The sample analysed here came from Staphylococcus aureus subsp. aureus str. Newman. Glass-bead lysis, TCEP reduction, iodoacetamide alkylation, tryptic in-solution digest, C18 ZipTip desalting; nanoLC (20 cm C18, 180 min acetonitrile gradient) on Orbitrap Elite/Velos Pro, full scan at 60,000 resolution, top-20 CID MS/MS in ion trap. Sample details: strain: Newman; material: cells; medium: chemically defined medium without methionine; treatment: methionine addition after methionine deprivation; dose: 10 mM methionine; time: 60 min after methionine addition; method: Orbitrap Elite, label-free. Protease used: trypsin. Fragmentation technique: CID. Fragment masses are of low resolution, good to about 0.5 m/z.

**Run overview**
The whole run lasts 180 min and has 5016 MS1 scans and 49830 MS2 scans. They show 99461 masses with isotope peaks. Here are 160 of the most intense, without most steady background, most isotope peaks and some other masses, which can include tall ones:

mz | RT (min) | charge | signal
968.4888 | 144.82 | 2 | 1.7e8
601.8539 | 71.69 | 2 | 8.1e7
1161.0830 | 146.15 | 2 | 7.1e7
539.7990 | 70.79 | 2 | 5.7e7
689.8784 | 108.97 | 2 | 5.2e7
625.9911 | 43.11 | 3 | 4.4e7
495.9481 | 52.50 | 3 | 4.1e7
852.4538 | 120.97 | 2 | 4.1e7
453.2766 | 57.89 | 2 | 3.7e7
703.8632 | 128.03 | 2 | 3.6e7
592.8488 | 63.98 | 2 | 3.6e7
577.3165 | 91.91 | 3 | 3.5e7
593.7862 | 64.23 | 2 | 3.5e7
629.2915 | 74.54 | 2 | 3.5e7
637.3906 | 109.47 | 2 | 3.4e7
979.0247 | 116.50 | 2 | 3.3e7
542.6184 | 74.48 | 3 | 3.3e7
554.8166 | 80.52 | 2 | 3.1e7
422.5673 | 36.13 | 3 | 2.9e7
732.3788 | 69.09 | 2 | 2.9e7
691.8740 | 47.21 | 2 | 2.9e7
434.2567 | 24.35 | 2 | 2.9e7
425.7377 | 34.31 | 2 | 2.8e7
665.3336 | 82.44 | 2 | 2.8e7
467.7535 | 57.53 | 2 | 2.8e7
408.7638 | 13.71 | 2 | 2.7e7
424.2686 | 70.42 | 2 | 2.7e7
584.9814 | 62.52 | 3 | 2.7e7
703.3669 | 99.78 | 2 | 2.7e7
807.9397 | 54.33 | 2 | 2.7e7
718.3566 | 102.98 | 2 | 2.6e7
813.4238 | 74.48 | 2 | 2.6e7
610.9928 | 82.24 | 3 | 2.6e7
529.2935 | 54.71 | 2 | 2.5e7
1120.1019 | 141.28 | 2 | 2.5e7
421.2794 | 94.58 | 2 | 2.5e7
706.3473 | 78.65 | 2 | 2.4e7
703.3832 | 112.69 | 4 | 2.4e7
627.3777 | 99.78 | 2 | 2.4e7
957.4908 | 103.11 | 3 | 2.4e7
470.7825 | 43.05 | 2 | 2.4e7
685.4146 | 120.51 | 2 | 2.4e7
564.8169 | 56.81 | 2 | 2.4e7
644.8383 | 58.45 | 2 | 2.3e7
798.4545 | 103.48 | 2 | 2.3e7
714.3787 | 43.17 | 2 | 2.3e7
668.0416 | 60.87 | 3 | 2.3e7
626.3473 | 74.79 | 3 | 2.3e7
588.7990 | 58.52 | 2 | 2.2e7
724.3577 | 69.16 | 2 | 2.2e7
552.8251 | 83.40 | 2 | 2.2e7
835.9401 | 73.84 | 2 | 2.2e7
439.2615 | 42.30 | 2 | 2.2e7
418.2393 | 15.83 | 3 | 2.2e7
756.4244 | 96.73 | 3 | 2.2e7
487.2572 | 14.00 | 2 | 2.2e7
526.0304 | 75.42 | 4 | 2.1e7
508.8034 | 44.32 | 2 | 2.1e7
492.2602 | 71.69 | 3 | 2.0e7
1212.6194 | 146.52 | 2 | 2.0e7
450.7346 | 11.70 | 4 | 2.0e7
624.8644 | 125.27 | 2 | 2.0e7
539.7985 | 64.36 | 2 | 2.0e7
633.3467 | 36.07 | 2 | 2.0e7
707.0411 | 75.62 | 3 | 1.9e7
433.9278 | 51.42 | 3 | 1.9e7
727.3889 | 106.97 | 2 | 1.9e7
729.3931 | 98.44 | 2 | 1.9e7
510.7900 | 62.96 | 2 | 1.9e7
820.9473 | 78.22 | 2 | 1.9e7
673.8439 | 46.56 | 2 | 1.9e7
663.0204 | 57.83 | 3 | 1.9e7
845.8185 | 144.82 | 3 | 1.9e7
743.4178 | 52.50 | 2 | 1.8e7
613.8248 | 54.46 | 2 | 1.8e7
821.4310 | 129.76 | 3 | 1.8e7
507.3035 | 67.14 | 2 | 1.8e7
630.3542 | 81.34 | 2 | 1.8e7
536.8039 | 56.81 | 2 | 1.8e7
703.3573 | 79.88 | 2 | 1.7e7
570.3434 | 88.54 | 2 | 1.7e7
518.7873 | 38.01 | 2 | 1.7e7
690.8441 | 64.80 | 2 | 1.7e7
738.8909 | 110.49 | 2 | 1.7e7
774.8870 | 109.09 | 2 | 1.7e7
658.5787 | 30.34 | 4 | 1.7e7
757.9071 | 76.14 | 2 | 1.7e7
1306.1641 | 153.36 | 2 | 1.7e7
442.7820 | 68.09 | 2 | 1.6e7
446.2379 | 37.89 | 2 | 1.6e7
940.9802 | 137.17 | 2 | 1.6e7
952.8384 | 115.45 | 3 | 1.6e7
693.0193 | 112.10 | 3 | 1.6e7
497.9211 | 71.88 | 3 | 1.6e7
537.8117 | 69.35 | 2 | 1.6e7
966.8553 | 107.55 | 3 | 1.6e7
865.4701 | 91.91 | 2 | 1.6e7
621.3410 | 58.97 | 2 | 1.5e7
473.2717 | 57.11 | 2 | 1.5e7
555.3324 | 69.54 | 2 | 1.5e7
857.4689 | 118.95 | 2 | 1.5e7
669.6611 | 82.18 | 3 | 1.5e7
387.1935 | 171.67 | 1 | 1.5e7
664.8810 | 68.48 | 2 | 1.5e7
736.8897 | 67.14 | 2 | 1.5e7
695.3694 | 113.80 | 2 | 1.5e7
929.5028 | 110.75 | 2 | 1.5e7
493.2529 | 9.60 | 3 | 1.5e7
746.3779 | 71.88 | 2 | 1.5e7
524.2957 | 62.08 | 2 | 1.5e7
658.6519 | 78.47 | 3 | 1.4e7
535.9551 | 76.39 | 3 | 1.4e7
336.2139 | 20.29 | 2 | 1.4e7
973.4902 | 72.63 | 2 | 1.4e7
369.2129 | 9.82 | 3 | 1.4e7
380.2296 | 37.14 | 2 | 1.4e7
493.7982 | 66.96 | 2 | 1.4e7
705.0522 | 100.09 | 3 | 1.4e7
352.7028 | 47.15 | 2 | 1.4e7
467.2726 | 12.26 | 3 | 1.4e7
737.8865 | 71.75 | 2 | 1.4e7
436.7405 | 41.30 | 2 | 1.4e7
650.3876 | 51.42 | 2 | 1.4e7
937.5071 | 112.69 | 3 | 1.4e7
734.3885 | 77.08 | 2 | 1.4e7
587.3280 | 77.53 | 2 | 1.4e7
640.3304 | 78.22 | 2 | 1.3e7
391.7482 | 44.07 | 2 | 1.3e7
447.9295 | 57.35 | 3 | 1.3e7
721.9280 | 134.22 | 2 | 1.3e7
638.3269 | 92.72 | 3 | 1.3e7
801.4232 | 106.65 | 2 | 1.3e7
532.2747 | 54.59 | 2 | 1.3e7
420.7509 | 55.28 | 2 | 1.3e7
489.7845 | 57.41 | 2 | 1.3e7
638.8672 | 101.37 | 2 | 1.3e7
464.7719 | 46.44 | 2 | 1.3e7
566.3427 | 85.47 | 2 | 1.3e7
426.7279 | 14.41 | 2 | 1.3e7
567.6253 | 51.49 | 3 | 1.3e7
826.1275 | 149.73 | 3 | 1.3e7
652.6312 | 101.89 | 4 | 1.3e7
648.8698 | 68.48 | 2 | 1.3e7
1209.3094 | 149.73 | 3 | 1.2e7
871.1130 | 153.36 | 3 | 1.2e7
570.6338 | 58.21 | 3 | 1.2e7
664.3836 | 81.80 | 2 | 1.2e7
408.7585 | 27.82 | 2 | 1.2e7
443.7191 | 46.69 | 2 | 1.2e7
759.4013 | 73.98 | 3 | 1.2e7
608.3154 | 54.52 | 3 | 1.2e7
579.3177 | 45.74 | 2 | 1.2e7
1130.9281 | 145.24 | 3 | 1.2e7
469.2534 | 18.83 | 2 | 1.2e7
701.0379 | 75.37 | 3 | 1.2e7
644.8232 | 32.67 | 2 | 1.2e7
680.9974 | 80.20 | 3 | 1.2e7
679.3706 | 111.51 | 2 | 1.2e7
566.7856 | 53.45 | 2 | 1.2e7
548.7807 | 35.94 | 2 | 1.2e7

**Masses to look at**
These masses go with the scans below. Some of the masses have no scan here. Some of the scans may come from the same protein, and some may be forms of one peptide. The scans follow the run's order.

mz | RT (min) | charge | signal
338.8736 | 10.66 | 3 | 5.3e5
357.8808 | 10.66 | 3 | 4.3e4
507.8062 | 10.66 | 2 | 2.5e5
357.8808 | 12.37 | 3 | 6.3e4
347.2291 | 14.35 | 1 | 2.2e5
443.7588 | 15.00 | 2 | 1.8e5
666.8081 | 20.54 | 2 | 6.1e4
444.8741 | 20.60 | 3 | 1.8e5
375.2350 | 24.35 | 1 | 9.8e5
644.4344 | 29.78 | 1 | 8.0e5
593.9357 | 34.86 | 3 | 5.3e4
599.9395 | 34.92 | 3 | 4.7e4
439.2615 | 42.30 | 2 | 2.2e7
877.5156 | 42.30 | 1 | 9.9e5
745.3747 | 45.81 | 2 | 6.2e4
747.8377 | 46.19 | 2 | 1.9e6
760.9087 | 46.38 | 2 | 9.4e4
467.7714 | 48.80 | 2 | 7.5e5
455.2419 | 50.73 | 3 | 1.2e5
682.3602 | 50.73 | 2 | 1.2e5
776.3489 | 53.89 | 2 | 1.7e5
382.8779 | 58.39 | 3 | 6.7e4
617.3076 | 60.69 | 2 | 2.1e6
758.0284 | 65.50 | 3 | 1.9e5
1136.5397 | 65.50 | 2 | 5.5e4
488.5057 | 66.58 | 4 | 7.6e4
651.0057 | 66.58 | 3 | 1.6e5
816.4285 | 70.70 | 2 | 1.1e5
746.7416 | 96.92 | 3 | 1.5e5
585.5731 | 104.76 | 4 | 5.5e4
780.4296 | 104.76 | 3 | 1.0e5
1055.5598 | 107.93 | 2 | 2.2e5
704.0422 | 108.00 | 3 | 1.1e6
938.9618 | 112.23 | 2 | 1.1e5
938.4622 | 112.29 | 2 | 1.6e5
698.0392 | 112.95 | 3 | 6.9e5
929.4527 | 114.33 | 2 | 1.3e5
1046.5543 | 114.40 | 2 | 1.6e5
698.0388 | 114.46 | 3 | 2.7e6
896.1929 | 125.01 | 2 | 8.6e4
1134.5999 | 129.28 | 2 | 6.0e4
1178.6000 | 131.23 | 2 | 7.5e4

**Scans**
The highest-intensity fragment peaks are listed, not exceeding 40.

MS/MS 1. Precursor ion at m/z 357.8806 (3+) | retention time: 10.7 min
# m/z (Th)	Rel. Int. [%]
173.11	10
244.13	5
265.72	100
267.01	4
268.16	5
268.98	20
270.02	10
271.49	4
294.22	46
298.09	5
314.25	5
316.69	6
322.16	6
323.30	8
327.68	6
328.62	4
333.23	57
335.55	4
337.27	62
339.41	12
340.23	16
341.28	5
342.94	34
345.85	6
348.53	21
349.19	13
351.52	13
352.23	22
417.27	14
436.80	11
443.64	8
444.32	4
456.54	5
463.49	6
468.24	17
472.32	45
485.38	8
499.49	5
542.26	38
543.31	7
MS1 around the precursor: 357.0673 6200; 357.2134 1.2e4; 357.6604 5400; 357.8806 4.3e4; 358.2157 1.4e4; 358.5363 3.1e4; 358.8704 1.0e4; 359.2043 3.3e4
Annotated peaks: -
Ranking: none found

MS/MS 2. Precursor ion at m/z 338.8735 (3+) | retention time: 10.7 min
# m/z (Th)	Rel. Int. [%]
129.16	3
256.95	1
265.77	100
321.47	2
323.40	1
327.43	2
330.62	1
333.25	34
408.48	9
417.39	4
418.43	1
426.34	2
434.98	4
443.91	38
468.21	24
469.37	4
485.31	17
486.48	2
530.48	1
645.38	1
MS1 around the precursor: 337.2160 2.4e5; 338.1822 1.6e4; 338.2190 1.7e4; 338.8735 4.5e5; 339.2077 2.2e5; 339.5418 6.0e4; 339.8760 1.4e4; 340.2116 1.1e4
Annotated peaks: {"y3": 417.39, "y4^2": 265.77, "y5": 645.38, "y7^2": 408.48, "y8^2": 443.91, "b5": 485.31, "b5-NH3": 468.21, "p-H2O^3": 333.25, "y3 M+1": 418.43, "b5-NH3 M+1": 469.37, "b5 M+1": 486.48}
Ranking:
- KAGIDINRK, firm
Protein: Large ribosomal subunit protein bL20 (rplT, A6QHL2)

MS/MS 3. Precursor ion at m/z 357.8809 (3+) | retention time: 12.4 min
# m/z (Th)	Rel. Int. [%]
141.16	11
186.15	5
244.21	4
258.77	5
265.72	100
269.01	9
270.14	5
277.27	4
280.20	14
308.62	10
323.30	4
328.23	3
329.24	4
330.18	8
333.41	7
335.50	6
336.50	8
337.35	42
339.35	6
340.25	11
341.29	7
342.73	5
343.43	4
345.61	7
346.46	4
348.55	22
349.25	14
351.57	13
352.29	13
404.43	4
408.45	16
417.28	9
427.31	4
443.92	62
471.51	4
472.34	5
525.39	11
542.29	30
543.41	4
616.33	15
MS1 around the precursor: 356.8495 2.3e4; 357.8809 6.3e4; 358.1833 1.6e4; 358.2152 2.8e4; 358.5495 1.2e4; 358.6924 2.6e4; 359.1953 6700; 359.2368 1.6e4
Annotated peaks: {"y3": 417.28, "y4^2": 265.72, "y5^2": 323.30, "y7^2": 408.45, "y8^2": 443.92, "b4": 427.31, "b5": 542.29, "b6^2": 328.23, "p-H2O^3": 352.29, "b5 M+1": 543.41}
Ranking:
- K(cam)AGIDINRK, tentative
- (cam)-KAGIDINRK, tentative
Protein: Large ribosomal subunit protein bL20 (rplT, A6QHL2)

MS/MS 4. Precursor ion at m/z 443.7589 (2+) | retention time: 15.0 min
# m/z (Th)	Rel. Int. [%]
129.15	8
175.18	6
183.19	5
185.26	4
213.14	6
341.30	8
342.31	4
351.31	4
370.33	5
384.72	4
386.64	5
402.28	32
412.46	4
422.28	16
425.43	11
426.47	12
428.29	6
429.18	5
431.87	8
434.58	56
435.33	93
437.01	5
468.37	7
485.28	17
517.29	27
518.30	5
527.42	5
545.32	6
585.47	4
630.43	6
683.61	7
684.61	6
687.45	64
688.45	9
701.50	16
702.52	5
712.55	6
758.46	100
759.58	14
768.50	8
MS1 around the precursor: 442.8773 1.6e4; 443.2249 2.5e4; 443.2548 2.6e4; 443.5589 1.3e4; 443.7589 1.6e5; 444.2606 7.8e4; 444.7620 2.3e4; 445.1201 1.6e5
Annotated peaks: {"y1": 175.18, "y3": 402.28, "y4": 517.29, "y5": 630.43, "y6": 687.45, "y7": 758.46, "b4": 370.33, "b5": 485.28, "b7": 712.55, "b2-NH3": 183.19, "b5-NH3": 468.37, "p-H2O^2": 434.58, "y4 M+1": 518.30, "y6 M+1": 688.45, "y7 M+1": 759.58}
Ranking:
- KAGIDINR, firm
Protein: Large ribosomal subunit protein bL20 (rplT, A6QHL2)

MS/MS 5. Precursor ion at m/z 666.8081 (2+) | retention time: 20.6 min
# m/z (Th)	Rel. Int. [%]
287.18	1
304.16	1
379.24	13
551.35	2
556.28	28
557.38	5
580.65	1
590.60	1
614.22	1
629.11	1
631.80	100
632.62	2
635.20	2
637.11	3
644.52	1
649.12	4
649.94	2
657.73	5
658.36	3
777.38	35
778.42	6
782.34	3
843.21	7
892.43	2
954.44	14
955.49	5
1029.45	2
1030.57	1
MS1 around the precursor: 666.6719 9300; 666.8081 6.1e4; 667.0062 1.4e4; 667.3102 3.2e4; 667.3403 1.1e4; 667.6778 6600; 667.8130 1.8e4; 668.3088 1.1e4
Annotated peaks: {"y3": 379.24, "y5": 551.35, "y7": 777.38, "y8": 892.43, "b2": 304.16, "b4": 556.28, "b6": 782.34, "b8": 954.44, "b2-NH3": 287.18, "b5-H2O": 635.20, "p-H2O^2": 657.73, "b4 M+1": 557.38, "y7 M+1": 778.42, "b8 M+1": 955.49}
Ranking:
- FRHDPEGDFGR, firm
Protein: Regulatory protein MsrR (msrR, Q931S1)

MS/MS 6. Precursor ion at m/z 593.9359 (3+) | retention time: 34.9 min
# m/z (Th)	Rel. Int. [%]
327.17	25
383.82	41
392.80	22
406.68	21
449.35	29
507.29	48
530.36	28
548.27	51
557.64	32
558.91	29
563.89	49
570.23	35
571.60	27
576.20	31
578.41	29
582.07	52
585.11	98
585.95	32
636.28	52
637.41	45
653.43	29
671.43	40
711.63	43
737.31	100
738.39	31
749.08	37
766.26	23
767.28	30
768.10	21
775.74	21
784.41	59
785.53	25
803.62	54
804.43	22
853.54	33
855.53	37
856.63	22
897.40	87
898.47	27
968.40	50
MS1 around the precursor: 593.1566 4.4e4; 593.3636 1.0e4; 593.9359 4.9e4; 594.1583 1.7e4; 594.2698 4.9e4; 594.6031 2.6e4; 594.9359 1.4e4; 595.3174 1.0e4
Annotated peaks: {"y4": 507.29, "y5": 636.28, "y6": 737.31, "y7": 897.40, "y7^2": 449.35, "y8": 968.40, "b7^2": 406.68, "b14^2": 803.62, "y6 M+1": 738.39, "y7 M+1": 898.47}
Ranking:
- M(ox)RVNVT(-h2o)LAC(cam)TEC(cam)GDR, fair
Protein: Large ribosomal subunit protein bL33C (rpmG3, A6QH94) (or a close relative), if the peptide is right

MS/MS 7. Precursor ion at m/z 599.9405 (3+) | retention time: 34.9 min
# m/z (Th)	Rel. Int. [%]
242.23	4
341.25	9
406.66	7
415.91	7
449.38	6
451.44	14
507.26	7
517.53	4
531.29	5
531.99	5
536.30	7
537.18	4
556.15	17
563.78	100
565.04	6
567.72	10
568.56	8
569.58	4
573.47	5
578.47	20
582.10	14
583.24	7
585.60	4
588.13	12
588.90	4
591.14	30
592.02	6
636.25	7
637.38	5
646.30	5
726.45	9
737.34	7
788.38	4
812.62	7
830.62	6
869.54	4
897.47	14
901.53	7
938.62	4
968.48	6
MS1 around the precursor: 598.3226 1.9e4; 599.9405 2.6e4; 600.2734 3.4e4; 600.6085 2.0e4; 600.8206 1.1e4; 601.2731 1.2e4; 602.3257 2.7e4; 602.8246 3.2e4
Annotated peaks: {"y4": 507.26, "y5": 636.25, "y6": 737.34, "y7": 897.47, "y7^2": 449.38, "y8": 968.48, "b7": 830.62, "b7^2": 415.91, "b8": 901.53, "b8^2": 451.44, "b9^2": 531.29, "b10^2": 582.10, "b11^2": 646.30, "b12^2": 726.45}
Ranking:
- M(ox)RVNVTLAC(cam)TEC(cam)GDR, firm
Protein: Large ribosomal subunit protein bL33C (rpmG3, A6QH94) (or a close relative)

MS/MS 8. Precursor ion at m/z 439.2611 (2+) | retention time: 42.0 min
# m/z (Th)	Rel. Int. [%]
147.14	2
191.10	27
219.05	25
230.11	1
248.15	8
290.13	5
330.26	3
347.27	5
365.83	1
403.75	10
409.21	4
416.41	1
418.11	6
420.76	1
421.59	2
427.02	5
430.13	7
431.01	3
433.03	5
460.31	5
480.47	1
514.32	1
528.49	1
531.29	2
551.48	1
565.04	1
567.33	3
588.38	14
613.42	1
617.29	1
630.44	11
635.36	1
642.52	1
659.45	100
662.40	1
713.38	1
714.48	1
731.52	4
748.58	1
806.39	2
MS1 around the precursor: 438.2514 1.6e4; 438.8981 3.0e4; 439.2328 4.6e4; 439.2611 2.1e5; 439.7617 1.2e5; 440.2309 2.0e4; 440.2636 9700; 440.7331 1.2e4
Annotated peaks: {"y1": 147.14, "y2": 248.15, "y3": 347.27, "y4": 460.31, "y5": 588.38, "y6": 659.45, "y7": 806.39, "y7^2": 403.75, "b2": 219.05, "b3": 290.13, "b4": 418.11, "b5": 531.29, "b6": 630.44, "b7": 731.52, "a2": 191.10}
Ranking:
- AFAQLVTK, firm
Protein: Large ribosomal subunit protein bL20 (rplT, A6QHL2)

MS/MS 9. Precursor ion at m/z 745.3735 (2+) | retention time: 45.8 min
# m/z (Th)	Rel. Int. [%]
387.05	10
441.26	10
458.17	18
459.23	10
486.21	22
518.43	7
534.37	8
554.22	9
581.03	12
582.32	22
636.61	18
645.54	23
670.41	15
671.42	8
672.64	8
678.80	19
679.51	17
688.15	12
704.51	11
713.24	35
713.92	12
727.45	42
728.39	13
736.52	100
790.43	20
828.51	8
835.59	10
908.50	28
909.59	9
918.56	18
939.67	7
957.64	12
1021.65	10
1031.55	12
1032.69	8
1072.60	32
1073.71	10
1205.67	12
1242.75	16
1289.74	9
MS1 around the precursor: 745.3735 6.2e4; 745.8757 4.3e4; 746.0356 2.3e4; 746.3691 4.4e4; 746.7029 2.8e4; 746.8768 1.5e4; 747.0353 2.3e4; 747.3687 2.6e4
Annotated peaks: {"y7": 790.43, "y8": 918.56, "y9": 1031.55, "y10^2": 581.03, "y11": 1289.74, "y11^2": 645.54, "b7": 828.51, "b8": 957.64, "b9": 1072.60, "b11": 1242.75, "b4-H2O": 441.26, "b8-H2O": 939.67, "p-H2O^2": 736.52, "y9 M+1": 1032.69, "b9 M+1": 1073.71}
Ranking:
- SIEELKKEDGLND, firm
Protein: Transcriptional regulator MarR family protein (NWMN_2411, A0A0H3KIV1)

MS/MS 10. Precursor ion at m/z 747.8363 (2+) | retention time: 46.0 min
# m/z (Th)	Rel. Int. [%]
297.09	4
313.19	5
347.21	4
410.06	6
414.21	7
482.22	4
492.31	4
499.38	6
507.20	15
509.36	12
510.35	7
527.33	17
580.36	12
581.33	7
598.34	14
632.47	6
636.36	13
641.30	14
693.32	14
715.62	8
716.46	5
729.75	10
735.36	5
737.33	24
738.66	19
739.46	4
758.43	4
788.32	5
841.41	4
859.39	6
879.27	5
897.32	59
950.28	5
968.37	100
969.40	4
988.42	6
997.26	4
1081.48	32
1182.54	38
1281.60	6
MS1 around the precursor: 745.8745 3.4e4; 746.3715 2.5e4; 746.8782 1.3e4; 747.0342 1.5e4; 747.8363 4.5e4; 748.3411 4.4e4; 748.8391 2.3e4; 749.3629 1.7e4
Against scan 7, this peptide measures about 303.14 Da lighter. The peaks in common include that scan's y4, y5, y6, y7 and y8. Moved by the same mass: scan 7's b7 to 527.33 (b5 here), b8 to 598.34 (b6 here).
Annotated peaks: {"y3": 347.21, "y4": 507.20, "y5": 636.36, "y6": 737.33, "y7": 897.32, "y8": 968.37, "y9": 1081.48, "y10": 1182.54, "y11": 1281.60, "y11^2": 641.30, "b3": 313.19, "b4": 414.21, "b5": 527.33, "b6": 598.34, "b7": 758.43, "b8": 859.39, "b9": 988.42, "y7-H2O": 879.27, "y8-H2O": 950.28, "b5-H2O": 509.36, "b6-H2O": 580.36, "b8-H2O": 841.41, "a5": 499.38, "p-H2O^2": 738.66, "y8 M+1": 969.40}
Ranking:
- VNVTLAC(cam)TEC(cam)GDR, firm
Protein: Large ribosomal subunit protein bL33C (rpmG3, A6QH94) (or a close relative)

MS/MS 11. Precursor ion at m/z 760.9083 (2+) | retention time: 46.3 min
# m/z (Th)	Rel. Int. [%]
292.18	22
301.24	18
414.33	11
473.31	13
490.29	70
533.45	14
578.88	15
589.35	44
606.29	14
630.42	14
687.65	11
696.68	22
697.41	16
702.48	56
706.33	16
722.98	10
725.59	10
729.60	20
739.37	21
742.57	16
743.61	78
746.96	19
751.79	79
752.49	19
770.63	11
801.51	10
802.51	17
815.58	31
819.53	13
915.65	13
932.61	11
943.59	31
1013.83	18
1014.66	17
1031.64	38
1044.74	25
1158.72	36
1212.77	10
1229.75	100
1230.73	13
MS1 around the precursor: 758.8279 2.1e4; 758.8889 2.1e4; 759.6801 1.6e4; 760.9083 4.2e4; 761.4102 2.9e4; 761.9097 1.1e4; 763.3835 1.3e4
Annotated peaks: {"y4": 490.29, "y5": 589.35, "y6": 702.48, "y7": 815.58, "y8": 943.59, "y9": 1044.74, "y10": 1158.72, "y11": 1229.75, "b2": 292.18, "b6": 706.33, "b7": 819.53, "b8": 932.61, "b9": 1031.64, "y4-NH3": 473.31, "y11-NH3": 1212.77, "b7-H2O": 801.51, "b7-NH3": 802.51, "p-H2O^2": 751.79, "y11 M+1": 1230.73}
Ranking:
- YQANTQILVNQTK, firm
Protein: Capsular polysaccharide type 5 biosynthesis protein cap5A (cap5A, P95695) (or a close relative)

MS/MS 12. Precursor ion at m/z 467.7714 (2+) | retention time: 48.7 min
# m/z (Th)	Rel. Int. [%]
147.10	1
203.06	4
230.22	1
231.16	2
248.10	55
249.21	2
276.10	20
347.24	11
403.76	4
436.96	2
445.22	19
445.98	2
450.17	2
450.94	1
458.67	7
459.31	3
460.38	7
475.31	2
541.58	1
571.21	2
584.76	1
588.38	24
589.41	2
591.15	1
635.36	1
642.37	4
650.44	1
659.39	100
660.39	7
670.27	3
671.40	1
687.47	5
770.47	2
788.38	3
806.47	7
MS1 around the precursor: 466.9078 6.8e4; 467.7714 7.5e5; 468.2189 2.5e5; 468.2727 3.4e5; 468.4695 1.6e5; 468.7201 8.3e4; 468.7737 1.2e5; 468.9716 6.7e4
Relative to scan 8, the neutral mass is about 57.02 Da heavier. Shared peaks include that scan's y4, y6, y7 and y7^2. Moved by the same mass: scan 8's b2 to 276.10, b6 to 687.47.
Annotated peaks: {"y4": 460.38, "y6": 659.39, "y7": 806.47, "y7^2": 403.76, "b2": 276.10, "b6": 687.47, "y2-NH3": 231.16, "y6-NH3": 642.37, "b6-NH3": 670.27, "y2 or a2": 248.10, "y3 or b3": 347.24, "y5 or b5": 588.38, "y6 M+1": 660.39, "b6-NH3 M+1": 671.40}
Ranking:
- (cam)-AFAQLVTK, fair
Protein: Large ribosomal subunit protein bL20 (rplT, A6QHL2), if the peptide is right

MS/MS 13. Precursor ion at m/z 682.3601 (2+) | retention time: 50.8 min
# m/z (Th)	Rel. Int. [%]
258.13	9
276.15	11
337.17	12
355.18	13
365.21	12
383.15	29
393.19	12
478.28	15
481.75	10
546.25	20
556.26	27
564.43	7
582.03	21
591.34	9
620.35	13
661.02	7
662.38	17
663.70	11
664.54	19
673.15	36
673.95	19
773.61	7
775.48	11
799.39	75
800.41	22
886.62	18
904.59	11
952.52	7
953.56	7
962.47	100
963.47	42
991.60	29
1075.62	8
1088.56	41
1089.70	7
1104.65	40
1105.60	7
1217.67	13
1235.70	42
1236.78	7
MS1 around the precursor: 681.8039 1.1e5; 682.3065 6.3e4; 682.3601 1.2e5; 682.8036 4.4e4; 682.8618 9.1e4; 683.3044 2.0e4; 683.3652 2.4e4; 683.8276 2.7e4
Annotated peaks: {"y2": 276.15, "y4": 478.28, "y5": 591.34, "y6": 662.38, "y7": 775.48, "y8": 904.59, "y9": 991.60, "y10": 1104.65, "y11": 1235.70, "b7": 773.61, "b8": 886.62, "b10": 1088.56, "b11": 1217.67, "y2-H2O": 258.13, "b3-H2O": 355.18, "p-H2O^2": 673.15, "b10 M+1": 1089.70, "y10 M+1": 1105.60, "y11 M+1": 1236.78}
Ranking:
- KMLSEIAISDEK, firm
Protein: Large ribosomal subunit protein bL20 (rplT, A6QHL2)

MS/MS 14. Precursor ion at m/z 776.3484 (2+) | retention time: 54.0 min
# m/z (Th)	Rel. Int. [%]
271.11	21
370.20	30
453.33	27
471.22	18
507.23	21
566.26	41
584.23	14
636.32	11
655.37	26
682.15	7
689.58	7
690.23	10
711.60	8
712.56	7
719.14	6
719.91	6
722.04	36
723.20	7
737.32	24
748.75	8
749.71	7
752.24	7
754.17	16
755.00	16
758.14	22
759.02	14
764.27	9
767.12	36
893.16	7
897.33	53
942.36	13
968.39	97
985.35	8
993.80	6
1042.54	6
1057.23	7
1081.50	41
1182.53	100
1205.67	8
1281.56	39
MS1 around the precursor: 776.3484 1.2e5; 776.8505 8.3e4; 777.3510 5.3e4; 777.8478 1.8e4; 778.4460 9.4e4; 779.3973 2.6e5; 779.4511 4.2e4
Relative to scan 10, this peptide measures about 57.02 Da heavier. The peaks in common include that scan's y4, y5, y6, y7, y8, y9, y10 and y11. Moved by the same mass: that scan's b3 to 370.20, b4 to 471.22, b5 to 584.23, b6 to 655.37.
Annotated peaks: {"y4": 507.23, "y5": 636.32, "y6": 737.32, "y7": 897.33, "y8": 968.39, "y9": 1081.50, "y10": 1182.53, "y11": 1281.56, "b2": 271.11, "b3": 370.20, "b4": 471.22, "b5": 584.23, "b6": 655.37, "b10": 1205.67, "y6-H2O": 719.14, "b4-H2O": 453.33, "b5-H2O": 566.26, "p-H2O^2": 767.12}
Ranking:
- (cam)-VNVTLAC(cam)TEC(cam)GDR, fair
Protein: Large ribosomal subunit protein bL33C (rpmG3, A6QH94) (or a close relative), if the peptide is right

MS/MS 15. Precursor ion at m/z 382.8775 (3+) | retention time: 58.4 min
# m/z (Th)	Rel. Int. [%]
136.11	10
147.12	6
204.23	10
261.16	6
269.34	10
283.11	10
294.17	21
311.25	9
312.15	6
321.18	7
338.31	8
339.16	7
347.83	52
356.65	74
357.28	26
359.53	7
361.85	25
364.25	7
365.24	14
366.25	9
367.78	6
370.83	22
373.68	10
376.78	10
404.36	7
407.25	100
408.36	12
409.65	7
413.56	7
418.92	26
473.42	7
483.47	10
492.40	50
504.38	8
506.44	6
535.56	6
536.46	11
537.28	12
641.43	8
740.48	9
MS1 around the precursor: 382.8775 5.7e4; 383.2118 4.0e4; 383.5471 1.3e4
Annotated peaks: {"y1": 147.12, "y3": 407.25, "y3^2": 204.23, "y4": 506.44, "y8^2": 492.40, "b2": 311.25, "b5": 641.43, "b5^2": 321.18, "b6": 740.48, "b6^2": 370.83, "y8-H2O^2": 483.47, "b4-NH3": 537.28, "b6-H2O^2": 361.85, "y2 or b2-NH3": 294.17, "Imm-Y": 136.11, "y3 M+1": 408.36}
Ranking:
- YFKDSVLFK, firm
Protein: Uncharacterized protein (NWMN_0874, A0A0H3K7V4)

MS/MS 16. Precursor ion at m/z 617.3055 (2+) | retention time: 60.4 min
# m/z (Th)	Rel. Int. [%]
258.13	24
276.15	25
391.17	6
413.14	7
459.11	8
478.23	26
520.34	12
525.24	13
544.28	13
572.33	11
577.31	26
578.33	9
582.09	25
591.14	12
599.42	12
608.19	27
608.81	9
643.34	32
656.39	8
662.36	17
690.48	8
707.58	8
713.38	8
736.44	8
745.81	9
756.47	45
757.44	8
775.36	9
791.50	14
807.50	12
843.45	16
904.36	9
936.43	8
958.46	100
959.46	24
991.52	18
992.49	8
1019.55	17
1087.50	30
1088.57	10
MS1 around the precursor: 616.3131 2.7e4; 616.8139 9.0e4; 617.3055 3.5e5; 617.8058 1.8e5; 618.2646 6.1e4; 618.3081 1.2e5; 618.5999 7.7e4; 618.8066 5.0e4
Relative to scan 13, the neutral mass is about 130.11 Da lighter. Recurring here: scan 13's y2, y4, y6, y7 and y8. Shifted by that mass: scan 13's b7 to 643.34 (b6 here), b8 to 756.47 (b7 here), b10 to 958.46 (b9 here), b11 to 1087.50 (b10 here).
Annotated peaks: {"y2": 276.15, "y3": 391.17, "y4": 478.23, "y6": 662.36, "y7": 775.36, "y8": 904.36, "b4": 459.11, "b5": 572.33, "b6": 643.34, "b7": 756.47, "b8": 843.45, "b9": 958.46, "b10": 1087.50, "y2-H2O": 258.13, "a5 or y10^2": 544.28, "p-H2O^2": 608.19, "b9 M+1": 959.46, "b10 M+1": 1088.57}
Ranking:
- M(ox)LS(-h2o)EIAISDEK, tentative
- M(ox)LSE(-h2o)IAISDEK, speculative
Protein: Large ribosomal subunit protein bL20 (rplT, A6QHL2), if the peptide is right

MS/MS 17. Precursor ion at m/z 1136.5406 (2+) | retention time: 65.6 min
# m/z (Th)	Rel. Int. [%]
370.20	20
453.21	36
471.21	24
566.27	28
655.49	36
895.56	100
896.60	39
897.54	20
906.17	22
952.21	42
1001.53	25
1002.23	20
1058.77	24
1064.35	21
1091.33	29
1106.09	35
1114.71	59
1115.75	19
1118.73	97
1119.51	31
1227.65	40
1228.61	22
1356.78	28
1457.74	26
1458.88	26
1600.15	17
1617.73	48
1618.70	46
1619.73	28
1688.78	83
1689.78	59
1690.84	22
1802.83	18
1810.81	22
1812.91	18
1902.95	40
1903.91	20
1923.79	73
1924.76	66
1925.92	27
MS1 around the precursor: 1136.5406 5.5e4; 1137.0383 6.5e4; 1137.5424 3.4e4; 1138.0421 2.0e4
Annotated peaks: {"y7": 895.56, "y10": 1227.65, "y11": 1356.78, "y12": 1457.74, "y13": 1617.73, "y14": 1688.78, "y16": 1902.95, "y16^2": 952.21, "y17^2": 1001.53, "y18^2": 1058.77, "b3": 370.20, "b4": 471.21, "b6": 655.49, "b15": 1810.81, "b15^2": 906.17, "b16": 1923.79, "b4-H2O": 453.21, "b5-H2O": 566.27, "y7 M+1": 896.60, "y10 M+1": 1228.61, "y12 M+1": 1458.88, "y13 M+1": 1618.70, "y14 M+1": 1689.78, "y16 M+1": 1903.91, "b16 M+1": 1924.76}
Ranking:
- (cam)-VNVTLAC(cam)TEC(cam)GDRNYITTK, good
Protein: Large ribosomal subunit protein bL33C (rpmG3, A6QH94) (or a close relative)

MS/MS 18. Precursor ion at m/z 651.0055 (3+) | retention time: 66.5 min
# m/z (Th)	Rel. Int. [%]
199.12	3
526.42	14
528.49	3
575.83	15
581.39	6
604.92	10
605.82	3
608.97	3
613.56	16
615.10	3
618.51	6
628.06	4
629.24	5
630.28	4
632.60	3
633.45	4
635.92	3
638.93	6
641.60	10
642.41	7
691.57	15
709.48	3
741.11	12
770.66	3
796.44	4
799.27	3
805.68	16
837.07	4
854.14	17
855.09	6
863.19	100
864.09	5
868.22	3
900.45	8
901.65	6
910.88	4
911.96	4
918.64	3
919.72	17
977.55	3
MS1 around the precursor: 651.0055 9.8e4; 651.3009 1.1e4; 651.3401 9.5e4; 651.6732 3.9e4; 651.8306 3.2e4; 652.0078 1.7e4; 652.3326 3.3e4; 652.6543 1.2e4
Annotated peaks: {"y5": 581.39, "y6": 709.48, "y9^2": 526.42, "y12^2": 691.57, "y13^2": 741.11, "y14^2": 805.68, "y15^2": 863.19, "y15^3": 575.83, "y16^2": 919.72, "b8": 900.45, "y15-H2O^2": 854.14, "a2": 199.12, "y16^3 or b11-NH3^2": 613.56, "b8 M+1": 901.65}
Ranking:
- ILDEVSKDLNDKYSPSK, firm
Protein: Capsular polysaccharide type 5 biosynthesis protein cap5A (cap5A, P95695)

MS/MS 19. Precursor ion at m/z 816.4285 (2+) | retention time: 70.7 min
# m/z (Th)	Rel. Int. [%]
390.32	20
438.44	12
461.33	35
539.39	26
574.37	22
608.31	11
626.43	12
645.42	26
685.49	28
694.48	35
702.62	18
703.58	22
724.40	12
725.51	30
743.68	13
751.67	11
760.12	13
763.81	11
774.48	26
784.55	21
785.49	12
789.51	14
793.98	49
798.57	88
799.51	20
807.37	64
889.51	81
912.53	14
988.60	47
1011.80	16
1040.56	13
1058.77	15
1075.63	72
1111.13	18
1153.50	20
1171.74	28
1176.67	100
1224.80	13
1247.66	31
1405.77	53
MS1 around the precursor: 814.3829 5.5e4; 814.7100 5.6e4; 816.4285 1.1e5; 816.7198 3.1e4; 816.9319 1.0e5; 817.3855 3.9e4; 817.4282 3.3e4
Annotated peaks: {"y3": 390.32, "y4": 461.33, "y5": 574.37, "y6": 645.42, "y7": 774.48, "y8": 889.51, "y9": 988.60, "y10": 1075.63, "y11": 1176.67, "y12": 1247.66, "y14": 1405.77, "y14^2": 703.58, "y15^2": 760.12, "b12": 1171.74, "b5-H2O": 438.44, "b6-H2O": 539.39, "b7-H2O": 626.43, "b8-H2O": 725.51, "b11-H2O": 1040.56, "b13-H2O": 1224.80, "p-H2O^2": 807.37}
Ranking:
- LIGTATSVDEAIANEK, firm
Protein: Probable nitronate monooxygenase (NWMN_0792, A6QFD2) (or a close relative)

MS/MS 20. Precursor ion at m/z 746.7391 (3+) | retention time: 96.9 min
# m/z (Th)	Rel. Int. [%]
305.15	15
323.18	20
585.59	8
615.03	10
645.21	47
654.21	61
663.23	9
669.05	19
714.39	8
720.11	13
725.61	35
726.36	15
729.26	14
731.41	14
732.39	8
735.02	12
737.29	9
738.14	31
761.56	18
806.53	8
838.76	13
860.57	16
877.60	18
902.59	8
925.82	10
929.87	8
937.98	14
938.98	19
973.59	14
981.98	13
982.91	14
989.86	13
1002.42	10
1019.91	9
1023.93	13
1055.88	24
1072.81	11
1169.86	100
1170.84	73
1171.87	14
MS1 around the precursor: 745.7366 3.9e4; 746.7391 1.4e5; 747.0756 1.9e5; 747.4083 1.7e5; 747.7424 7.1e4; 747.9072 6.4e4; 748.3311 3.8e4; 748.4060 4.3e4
Annotated peaks: {"y7": 806.53, "y8": 877.60, "y12^2": 669.05, "y13^2": 725.61, "y17^2": 925.82, "y18^2": 981.98, "y19^2": 1055.88, "b8": 902.59, "y8-NH3": 860.57}
Ranking:
- KM(ox)LSEIAISDEKAFAQLVTK, good
Protein: Large ribosomal subunit protein bL20 (rplT, A6QHL2)

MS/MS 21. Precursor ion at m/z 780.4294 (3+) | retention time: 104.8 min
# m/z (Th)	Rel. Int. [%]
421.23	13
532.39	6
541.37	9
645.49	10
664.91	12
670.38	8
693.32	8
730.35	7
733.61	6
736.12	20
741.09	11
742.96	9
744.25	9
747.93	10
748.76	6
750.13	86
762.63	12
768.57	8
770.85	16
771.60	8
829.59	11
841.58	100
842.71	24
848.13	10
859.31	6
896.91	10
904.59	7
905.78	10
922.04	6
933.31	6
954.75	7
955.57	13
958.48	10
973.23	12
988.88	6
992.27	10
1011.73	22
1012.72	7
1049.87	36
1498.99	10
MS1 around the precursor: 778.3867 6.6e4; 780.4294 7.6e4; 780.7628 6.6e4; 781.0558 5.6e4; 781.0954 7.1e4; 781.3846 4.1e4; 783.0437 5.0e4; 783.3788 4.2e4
Annotated peaks: {"y5": 532.39, "y6": 645.49, "y8": 841.58, "y9": 954.75, "y10": 1011.73, "y18^2": 992.27, "y19^2": 1049.87, "y20^3": 742.96, "b6": 730.35, "b7": 829.59, "b8": 958.48, "b11^2": 664.91, "b12^2": 693.32, "b13": 1498.99, "b13^2": 750.13, "b15^2": 848.13, "b16^2": 904.59, "b17^2": 933.31, "b13-H2O^2": 741.09, "y8 M+1": 842.71, "y10 M+1": 1012.72}
Ranking:
- IKDEEDVEKELGLPVLGSIQK, firm
Protein: Capsular polysaccharide type 5 biosynthesis protein cap5A (cap5A, P95695) (or a close relative)

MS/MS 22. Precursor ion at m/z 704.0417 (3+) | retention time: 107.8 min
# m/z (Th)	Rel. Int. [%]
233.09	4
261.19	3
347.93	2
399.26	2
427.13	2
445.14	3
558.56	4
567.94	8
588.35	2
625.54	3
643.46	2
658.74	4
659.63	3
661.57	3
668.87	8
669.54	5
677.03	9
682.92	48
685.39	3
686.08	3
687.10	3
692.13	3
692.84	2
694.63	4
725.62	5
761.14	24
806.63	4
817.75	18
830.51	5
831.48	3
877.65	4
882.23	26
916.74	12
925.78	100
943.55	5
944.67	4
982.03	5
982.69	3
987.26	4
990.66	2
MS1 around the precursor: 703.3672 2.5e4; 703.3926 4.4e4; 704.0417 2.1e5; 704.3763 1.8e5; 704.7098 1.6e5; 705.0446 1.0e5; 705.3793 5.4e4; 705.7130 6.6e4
Against scan 20, the neutral mass is about 128.09 Da lighter. Shared peaks include scan 20's y7, y8, y12^2, y13^2 and y17^2.
Annotated peaks: {"y7": 806.63, "y8": 877.65, "y10^2": 567.94, "y11^2": 625.54, "y12^2": 668.87, "y13^2": 725.62, "y14^2": 761.14, "y15^2": 817.75, "y16^2": 882.23, "y17^2": 925.78, "b2": 261.19, "b6": 661.57, "y17-H2O^2": 916.74}
Ranking:
- M(ox)LSEIAISDEKAFAQLVTK, firm
Protein: Large ribosomal subunit protein bL20 (rplT, A6QHL2)

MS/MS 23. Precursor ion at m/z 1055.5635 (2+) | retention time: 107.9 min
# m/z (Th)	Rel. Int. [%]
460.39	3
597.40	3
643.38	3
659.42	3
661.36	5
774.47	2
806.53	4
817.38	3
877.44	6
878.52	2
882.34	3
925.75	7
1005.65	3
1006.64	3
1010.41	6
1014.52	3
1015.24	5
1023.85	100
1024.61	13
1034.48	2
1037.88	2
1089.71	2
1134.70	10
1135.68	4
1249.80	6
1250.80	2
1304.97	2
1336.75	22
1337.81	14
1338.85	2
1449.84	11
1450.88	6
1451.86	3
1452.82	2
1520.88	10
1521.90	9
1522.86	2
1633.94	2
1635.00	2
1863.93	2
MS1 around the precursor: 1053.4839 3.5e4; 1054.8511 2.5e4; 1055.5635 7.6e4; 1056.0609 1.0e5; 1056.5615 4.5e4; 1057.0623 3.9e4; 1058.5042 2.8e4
Same neutral mass as scan 22, at another charge and at about the same time. Recurring here: scan 22's b6, y7, y8 and y17^2.
Annotated peaks: {"y4": 460.39, "y6": 659.42, "y7": 806.53, "y8": 877.44, "y9": 1005.65, "y10": 1134.70, "y11": 1249.80, "y12": 1336.75, "y13": 1449.84, "y14": 1520.88, "y17^2": 925.75, "b6": 661.36, "b7": 774.47, "b6-H2O": 643.38, "y8 M+1": 878.52, "y10 M+1": 1135.68, "y11 M+1": 1250.80, "y12 M+1": 1337.81, "y13 M+1": 1450.88, "y14 M+1": 1521.90}
Ranking:
- M(ox)LSEIAISDEKAFAQLVTK, firm
Protein: Large ribosomal subunit protein bL20 (rplT, A6QHL2)

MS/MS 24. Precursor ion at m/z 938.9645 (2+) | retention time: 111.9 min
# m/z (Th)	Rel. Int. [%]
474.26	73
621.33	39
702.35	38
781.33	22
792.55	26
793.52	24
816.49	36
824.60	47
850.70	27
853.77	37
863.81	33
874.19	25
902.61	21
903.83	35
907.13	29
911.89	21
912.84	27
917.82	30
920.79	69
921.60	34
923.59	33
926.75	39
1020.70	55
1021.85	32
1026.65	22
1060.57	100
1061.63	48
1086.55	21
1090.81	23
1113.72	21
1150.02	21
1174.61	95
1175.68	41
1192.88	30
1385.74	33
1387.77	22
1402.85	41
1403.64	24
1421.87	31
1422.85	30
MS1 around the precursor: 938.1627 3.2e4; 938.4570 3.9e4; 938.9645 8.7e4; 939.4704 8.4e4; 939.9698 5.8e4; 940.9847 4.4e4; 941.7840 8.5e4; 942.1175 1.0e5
Annotated peaks: {"y4": 474.26, "y5": 621.33, "y9": 1060.57, "y10": 1174.61, "y12": 1387.77, "b6": 702.35, "b7": 816.49, "b12": 1402.85, "y9 M+1": 1061.63, "y10 M+1": 1175.68}
Ranking:
- M(ox)ILDNVNPNDLFPTEK isolated at M+1, good
Protein: YokE-like PH domain-containing protein (NWMN_2196, A0A0H3KIA8)

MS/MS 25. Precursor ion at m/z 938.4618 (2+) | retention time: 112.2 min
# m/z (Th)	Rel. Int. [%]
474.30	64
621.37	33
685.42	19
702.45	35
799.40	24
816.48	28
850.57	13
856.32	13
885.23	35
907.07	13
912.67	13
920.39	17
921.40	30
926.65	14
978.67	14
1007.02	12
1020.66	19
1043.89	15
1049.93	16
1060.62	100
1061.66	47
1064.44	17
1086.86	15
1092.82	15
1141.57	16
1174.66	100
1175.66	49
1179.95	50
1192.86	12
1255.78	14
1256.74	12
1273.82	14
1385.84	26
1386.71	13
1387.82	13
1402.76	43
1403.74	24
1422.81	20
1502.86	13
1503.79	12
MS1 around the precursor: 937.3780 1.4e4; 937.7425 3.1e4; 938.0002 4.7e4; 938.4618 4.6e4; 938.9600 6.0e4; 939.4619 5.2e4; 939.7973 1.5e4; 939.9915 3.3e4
Annotated peaks: {"y4": 474.30, "y5": 621.37, "y9": 1060.62, "y10": 1174.66, "y11": 1273.82, "y13": 1502.86, "b6": 702.45, "b7": 816.48, "b12": 1402.76, "b6-NH3": 685.42, "b7-NH3": 799.40, "b11 or y11-H2O": 1255.78, "y9 M+1": 1061.66, "y10 M+1": 1175.66, "b12 M+1": 1403.74, "y13 M+1": 1503.79}
Ranking:
- M(ox)ILDNVNPNDLFPTEK, good
Protein: YokE-like PH domain-containing protein (NWMN_2196, A0A0H3KIA8)

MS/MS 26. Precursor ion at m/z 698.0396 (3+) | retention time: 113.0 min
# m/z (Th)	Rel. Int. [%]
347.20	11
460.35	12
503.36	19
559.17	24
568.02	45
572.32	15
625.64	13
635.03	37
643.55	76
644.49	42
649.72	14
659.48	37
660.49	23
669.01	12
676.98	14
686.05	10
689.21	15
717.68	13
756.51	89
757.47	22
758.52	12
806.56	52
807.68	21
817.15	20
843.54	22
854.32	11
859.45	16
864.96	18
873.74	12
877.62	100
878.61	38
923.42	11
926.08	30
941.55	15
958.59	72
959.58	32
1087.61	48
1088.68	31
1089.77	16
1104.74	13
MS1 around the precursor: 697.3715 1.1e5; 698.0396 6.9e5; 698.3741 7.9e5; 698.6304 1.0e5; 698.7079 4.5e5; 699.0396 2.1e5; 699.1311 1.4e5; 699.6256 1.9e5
Annotated peaks: {"y3": 347.20, "y4": 460.35, "y6": 659.48, "y7": 806.56, "y8": 877.62, "y9^2": 503.36, "y10^2": 568.02, "y11^2": 625.64, "y12^2": 669.01, "b5": 572.32, "b7": 756.51, "b8": 843.54, "b9": 958.59, "b10": 1087.61, "b13^2": 717.68, "b15^2": 817.15, "b16^2": 873.74, "b17^2": 923.42, "b12-H2O^2": 635.03, "b7 M+1": 757.47, "y7 M+1": 807.68, "y8 M+1": 878.61, "b9 M+1": 959.58, "b10 M+1": 1088.68}
Ranking:
- M(ox)LSE(-h2o)IAISDEKAFAQLVTK, tentative
- M(ox)LS(-h2o)EIAISDEKAFAQLVTK, speculative
Protein: Large ribosomal subunit protein bL20 (rplT, A6QHL2), if the peptide is right

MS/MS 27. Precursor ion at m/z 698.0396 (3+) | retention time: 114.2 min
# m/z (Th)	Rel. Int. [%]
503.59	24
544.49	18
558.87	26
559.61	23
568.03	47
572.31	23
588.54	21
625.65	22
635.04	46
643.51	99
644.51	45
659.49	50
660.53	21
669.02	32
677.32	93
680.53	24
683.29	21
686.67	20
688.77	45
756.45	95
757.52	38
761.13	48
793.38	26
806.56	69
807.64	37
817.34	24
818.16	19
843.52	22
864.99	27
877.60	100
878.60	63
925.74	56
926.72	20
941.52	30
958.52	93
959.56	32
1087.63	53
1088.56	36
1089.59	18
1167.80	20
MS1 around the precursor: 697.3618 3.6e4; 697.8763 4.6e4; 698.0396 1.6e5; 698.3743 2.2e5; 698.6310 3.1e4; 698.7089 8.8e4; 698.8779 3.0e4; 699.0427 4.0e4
Annotated peaks: {"y5": 588.54, "y6": 659.49, "y7": 806.56, "y8": 877.60, "y9^2": 503.59, "y10^2": 568.03, "y11^2": 625.65, "y12^2": 669.02, "y14^2": 761.13, "b5": 572.31, "b7": 756.45, "b8": 843.52, "b9": 958.52, "b10": 1087.63, "b10^2": 544.49, "y10-H2O^2": 558.87, "b12-H2O^2": 635.04, "b15^2 or y15^2": 817.34, "y6 M+1": 660.53, "b7 M+1": 757.52, "y7 M+1": 807.64, "y8 M+1": 878.60, "b9 M+1": 959.56, "b10 M+1": 1088.56}
Ranking:
- M(ox)LSE(-h2o)IAISDEKAFAQLVTK, tentative
- M(ox)LS(-h2o)EIAISDEKAFAQLVTK, tentative
Protein: Large ribosomal subunit protein bL20 (rplT, A6QHL2)

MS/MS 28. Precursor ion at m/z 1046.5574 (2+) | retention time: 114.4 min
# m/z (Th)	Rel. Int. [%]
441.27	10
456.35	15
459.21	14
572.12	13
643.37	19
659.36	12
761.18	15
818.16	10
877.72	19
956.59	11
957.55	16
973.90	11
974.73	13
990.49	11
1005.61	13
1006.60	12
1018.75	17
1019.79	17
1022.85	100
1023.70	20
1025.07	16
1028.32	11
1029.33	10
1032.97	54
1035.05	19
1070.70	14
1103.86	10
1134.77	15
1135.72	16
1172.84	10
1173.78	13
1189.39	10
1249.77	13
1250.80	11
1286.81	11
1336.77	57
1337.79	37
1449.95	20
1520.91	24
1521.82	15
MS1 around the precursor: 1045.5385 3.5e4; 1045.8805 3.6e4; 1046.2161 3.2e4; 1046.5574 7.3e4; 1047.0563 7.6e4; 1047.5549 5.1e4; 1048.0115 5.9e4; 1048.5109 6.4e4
Annotated peaks: {"y6": 659.36, "y8": 877.72, "y9": 1005.61, "y10": 1134.77, "y11": 1249.77, "y12": 1336.77, "y13": 1449.95, "y14": 1520.91, "y14^2": 761.18, "b4": 459.21, "b6": 643.37, "b12": 1286.81, "b4-H2O": 441.27, "y11 M+1": 1250.80, "y12 M+1": 1337.79, "y14 M+1": 1521.82}
Ranking:
- M(ox)LSE(-h2o)IAISDEKAFAQLVTK, tentative
- M(ox)LS(-h2o)EIAISDEKAFAQLVTK, tentative
Protein: Large ribosomal subunit protein bL20 (rplT, A6QHL2)

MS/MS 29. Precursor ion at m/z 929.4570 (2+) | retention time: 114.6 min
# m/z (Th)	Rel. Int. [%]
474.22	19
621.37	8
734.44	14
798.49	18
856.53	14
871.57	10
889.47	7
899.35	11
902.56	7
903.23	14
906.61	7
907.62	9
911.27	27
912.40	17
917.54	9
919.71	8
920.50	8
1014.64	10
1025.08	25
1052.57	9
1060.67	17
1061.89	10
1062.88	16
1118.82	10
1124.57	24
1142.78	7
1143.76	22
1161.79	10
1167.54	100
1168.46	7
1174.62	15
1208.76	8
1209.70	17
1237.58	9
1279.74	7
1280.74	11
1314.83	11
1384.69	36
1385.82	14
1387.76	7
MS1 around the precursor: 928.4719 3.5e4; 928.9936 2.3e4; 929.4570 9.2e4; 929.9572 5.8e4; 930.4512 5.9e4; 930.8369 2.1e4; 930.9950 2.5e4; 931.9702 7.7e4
Annotated peaks: {"y4": 474.22, "y5": 621.37, "y6": 734.44, "y9": 1060.67, "y10": 1174.62, "y12": 1387.76, "b7": 798.49, "b10": 1124.57, "b11": 1237.58, "b12": 1384.69, "p-H2O^2": 920.50, "b12 M+1": 1385.82}
Ranking:
- M(ox)ILD(-h2o)NVNPNDLFPTEK, tentative
Protein: YokE-like PH domain-containing protein (NWMN_2196, A0A0H3KIA8), if the peptide is right

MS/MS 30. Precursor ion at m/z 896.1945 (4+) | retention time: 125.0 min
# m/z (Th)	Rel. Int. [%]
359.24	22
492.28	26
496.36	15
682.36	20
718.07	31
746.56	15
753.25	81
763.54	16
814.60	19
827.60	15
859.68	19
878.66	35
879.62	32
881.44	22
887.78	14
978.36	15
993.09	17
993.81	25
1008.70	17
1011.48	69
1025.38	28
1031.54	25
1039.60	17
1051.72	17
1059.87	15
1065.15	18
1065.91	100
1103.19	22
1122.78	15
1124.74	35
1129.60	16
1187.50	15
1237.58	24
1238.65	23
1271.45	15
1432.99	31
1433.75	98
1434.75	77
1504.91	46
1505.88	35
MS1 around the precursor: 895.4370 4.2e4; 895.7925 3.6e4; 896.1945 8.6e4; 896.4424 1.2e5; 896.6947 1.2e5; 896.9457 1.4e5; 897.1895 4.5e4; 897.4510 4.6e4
Annotated peaks: -
Ranking: not identified

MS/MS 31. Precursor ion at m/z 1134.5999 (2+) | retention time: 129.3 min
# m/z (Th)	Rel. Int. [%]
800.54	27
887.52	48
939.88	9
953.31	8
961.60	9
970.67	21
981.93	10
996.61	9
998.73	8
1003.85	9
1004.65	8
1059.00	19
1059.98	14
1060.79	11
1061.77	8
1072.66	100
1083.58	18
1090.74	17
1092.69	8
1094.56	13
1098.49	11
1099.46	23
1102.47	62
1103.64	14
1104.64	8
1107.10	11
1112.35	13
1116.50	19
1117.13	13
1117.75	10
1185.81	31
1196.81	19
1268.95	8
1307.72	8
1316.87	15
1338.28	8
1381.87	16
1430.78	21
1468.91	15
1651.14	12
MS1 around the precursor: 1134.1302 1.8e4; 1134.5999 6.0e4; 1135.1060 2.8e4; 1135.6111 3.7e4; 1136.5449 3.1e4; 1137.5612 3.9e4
Annotated peaks: {"y8": 800.54, "y9": 887.52, "y11": 1072.66, "y12": 1185.81, "y13": 1316.87, "y14": 1430.78, "y16": 1651.14, "y19^2": 996.61, "b9": 1083.58, "b10": 1196.81, "b12": 1381.87, "b13": 1468.91, "y10-NH3": 998.73}
Ranking:
- YLIIDGYNMIGQSPTLSAIAK, good
Protein: Uncharacterized protein (NWMN_0495, A0A0H3K6F9)

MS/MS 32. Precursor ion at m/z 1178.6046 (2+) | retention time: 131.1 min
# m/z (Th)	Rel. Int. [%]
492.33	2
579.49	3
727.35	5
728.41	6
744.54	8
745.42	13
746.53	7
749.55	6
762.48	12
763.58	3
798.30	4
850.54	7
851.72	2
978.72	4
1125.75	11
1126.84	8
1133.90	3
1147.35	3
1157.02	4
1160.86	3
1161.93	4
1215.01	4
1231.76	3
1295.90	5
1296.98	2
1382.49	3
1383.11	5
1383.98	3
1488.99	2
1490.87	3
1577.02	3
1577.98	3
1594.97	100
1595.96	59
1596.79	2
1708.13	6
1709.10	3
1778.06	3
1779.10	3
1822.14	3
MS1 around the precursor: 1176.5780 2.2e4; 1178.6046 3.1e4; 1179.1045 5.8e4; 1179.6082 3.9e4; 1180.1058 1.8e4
Annotated peaks: {"y4": 492.33, "y5": 579.49, "y7": 749.55, "y8": 850.54, "y9": 978.72, "y10": 1125.75, "y12": 1295.90, "y15": 1594.97, "y15^2": 798.30, "y16": 1708.13, "y17": 1822.14, "b7": 762.48, "b12": 1231.76, "b17": 1778.06, "y15-H2O": 1577.02, "y15-NH3": 1577.98, "b7-H2O": 744.54, "b7-NH3": 745.42, "b14-H2O": 1488.99, "b7-NH3 M+1": 746.53, "b7 M+1": 763.58, "y8 M+1": 851.72, "y10 M+1": 1126.84, "y12 M+1": 1296.98, "y15 M+1": 1595.96, "y16 M+1": 1709.10, "b17 M+1": 1779.10}
Ranking:
- GYVNTNIPDSGIFQTGLSFGIR, firm
Protein: Regulatory protein MsrR (msrR, Q931S1)

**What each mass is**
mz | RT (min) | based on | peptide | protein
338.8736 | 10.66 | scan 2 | KAGIDINRK | rplT
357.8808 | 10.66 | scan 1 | unknown | -
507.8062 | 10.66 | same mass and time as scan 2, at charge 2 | KAGIDINRK | rplT
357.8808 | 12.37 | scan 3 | K(cam)AGIDINRK (site uncertain) | rplT
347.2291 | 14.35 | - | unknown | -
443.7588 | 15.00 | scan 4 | KAGIDINR | rplT
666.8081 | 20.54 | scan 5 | FRHDPEGDFGR | msrR
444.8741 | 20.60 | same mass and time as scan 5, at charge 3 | FRHDPEGDFGR | msrR
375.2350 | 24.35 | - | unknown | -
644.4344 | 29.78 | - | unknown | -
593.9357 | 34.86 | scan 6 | M(ox)RVNVT(-h2o)LAC(cam)TEC(cam)GDR (uncertain) | rpmG3 (or a close relative), if the peptide is right
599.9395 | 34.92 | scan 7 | M(ox)RVNVTLAC(cam)TEC(cam)GDR | rpmG3 (or a close relative)
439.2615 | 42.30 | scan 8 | AFAQLVTK | rplT
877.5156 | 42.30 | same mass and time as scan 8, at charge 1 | AFAQLVTK | rplT
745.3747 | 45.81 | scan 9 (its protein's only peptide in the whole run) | SIEELKKEDGLND | Transcriptional regulator MarR family protein (A0A0H3KIV1) (rests on one peptide)
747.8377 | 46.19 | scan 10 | VNVTLAC(cam)TEC(cam)GDR | rpmG3 (or a close relative)
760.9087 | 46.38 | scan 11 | YQANTQILVNQTK | cap5A (or a close relative)
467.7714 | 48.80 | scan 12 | (cam)-AFAQLVTK (uncertain) | rplT, if the peptide is right
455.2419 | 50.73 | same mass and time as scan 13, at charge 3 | KMLSEIAISDEK | rplT
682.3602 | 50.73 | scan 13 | KMLSEIAISDEK | rplT
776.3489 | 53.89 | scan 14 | (cam)-VNVTLAC(cam)TEC(cam)GDR (uncertain) | rpmG3 (or a close relative), if the peptide is right
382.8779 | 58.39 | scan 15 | YFKDSVLFK | Uncharacterized protein (A0A0H3K7V4)
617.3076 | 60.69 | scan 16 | M(ox)LS(-h2o)EIAISDEK (uncertain) | rplT, if the peptide is right
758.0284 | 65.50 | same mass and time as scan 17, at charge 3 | (cam)-VNVTLAC(cam)TEC(cam)GDRNYITTK | rpmG3 (or a close relative)
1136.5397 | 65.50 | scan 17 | (cam)-VNVTLAC(cam)TEC(cam)GDRNYITTK | rpmG3 (or a close relative)
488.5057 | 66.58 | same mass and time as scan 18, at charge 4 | ILDEVSKDLNDKYSPSK | cap5A
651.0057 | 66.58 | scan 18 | ILDEVSKDLNDKYSPSK | cap5A
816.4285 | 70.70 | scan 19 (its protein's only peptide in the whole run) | LIGTATSVDEAIANEK | NWMN_0792 (or a close relative) (rests on one peptide)
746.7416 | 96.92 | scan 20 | KM(ox)LSEIAISDEKAFAQLVTK | rplT
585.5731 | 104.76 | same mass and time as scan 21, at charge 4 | IKDEEDVEKELGLPVLGSIQK | cap5A (or a close relative)
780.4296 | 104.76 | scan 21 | IKDEEDVEKELGLPVLGSIQK | cap5A (or a close relative)
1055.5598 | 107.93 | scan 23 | M(ox)LSEIAISDEKAFAQLVTK | rplT
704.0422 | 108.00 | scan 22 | M(ox)LSEIAISDEKAFAQLVTK | rplT
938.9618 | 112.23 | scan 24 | M(ox)ILDNVNPNDLFPTEK isolated at M+1 | YokE-like PH domain-containing protein (A0A0H3KIA8)
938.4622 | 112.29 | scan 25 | M(ox)ILDNVNPNDLFPTEK | YokE-like PH domain-containing protein (A0A0H3KIA8)
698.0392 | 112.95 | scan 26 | M(ox)LSE(-h2o)IAISDEKAFAQLVTK (only a guess) | rplT, if the peptide is right
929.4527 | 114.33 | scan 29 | M(ox)ILD(-h2o)NVNPNDLFPTEK (only a guess) | YokE-like PH domain-containing protein (A0A0H3KIA8), if the peptide is right
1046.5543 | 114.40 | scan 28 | M(ox)LSE(-h2o)IAISDEKAFAQLVTK (site uncertain) | rplT
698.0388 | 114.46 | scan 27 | M(ox)LSE(-h2o)IAISDEKAFAQLVTK (site uncertain) | rplT
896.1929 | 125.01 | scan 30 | unknown | -
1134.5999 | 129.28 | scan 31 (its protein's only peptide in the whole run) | YLIIDGYNMIGQSPTLSAIAK | Uncharacterized protein (A0A0H3K6F9) (rests on one peptide)
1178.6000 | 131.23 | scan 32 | GYVNTNIPDSGIFQTGLSFGIR | msrR

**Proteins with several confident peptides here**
- Scans 2, 3, 4, 8, 13, 20, 22, 23, 27 and 28: 6 peptides of Large ribosomal subunit protein bL20 (rplT, A6QHL2). These scans cover residues 85-112 of its 118 residues. Scans 12, 16 and 26 may belong here too.
- Scans 5 and 32: 2 peptides of Regulatory protein MsrR (msrR, Q931S1). These scans cover residues 217-227 and 260-281 of its 327 residues.
- Scans 7, 10 and 17: 3 peptides of Large ribosomal subunit protein bL33C (rpmG3, A6QH94). These scans cover residues 1-21 of its 49 residues. Each could also come from a close relative. Scans 6 and 14 may belong here too.
- Scans 11, 18 and 21: 3 peptides of Capsular polysaccharide type 5 biosynthesis protein cap5A (cap5A, P95695). These scans cover residues 44-56, 86-102 and 200-220 of its 222 residues. 2 of the peptides could also come from a close relative.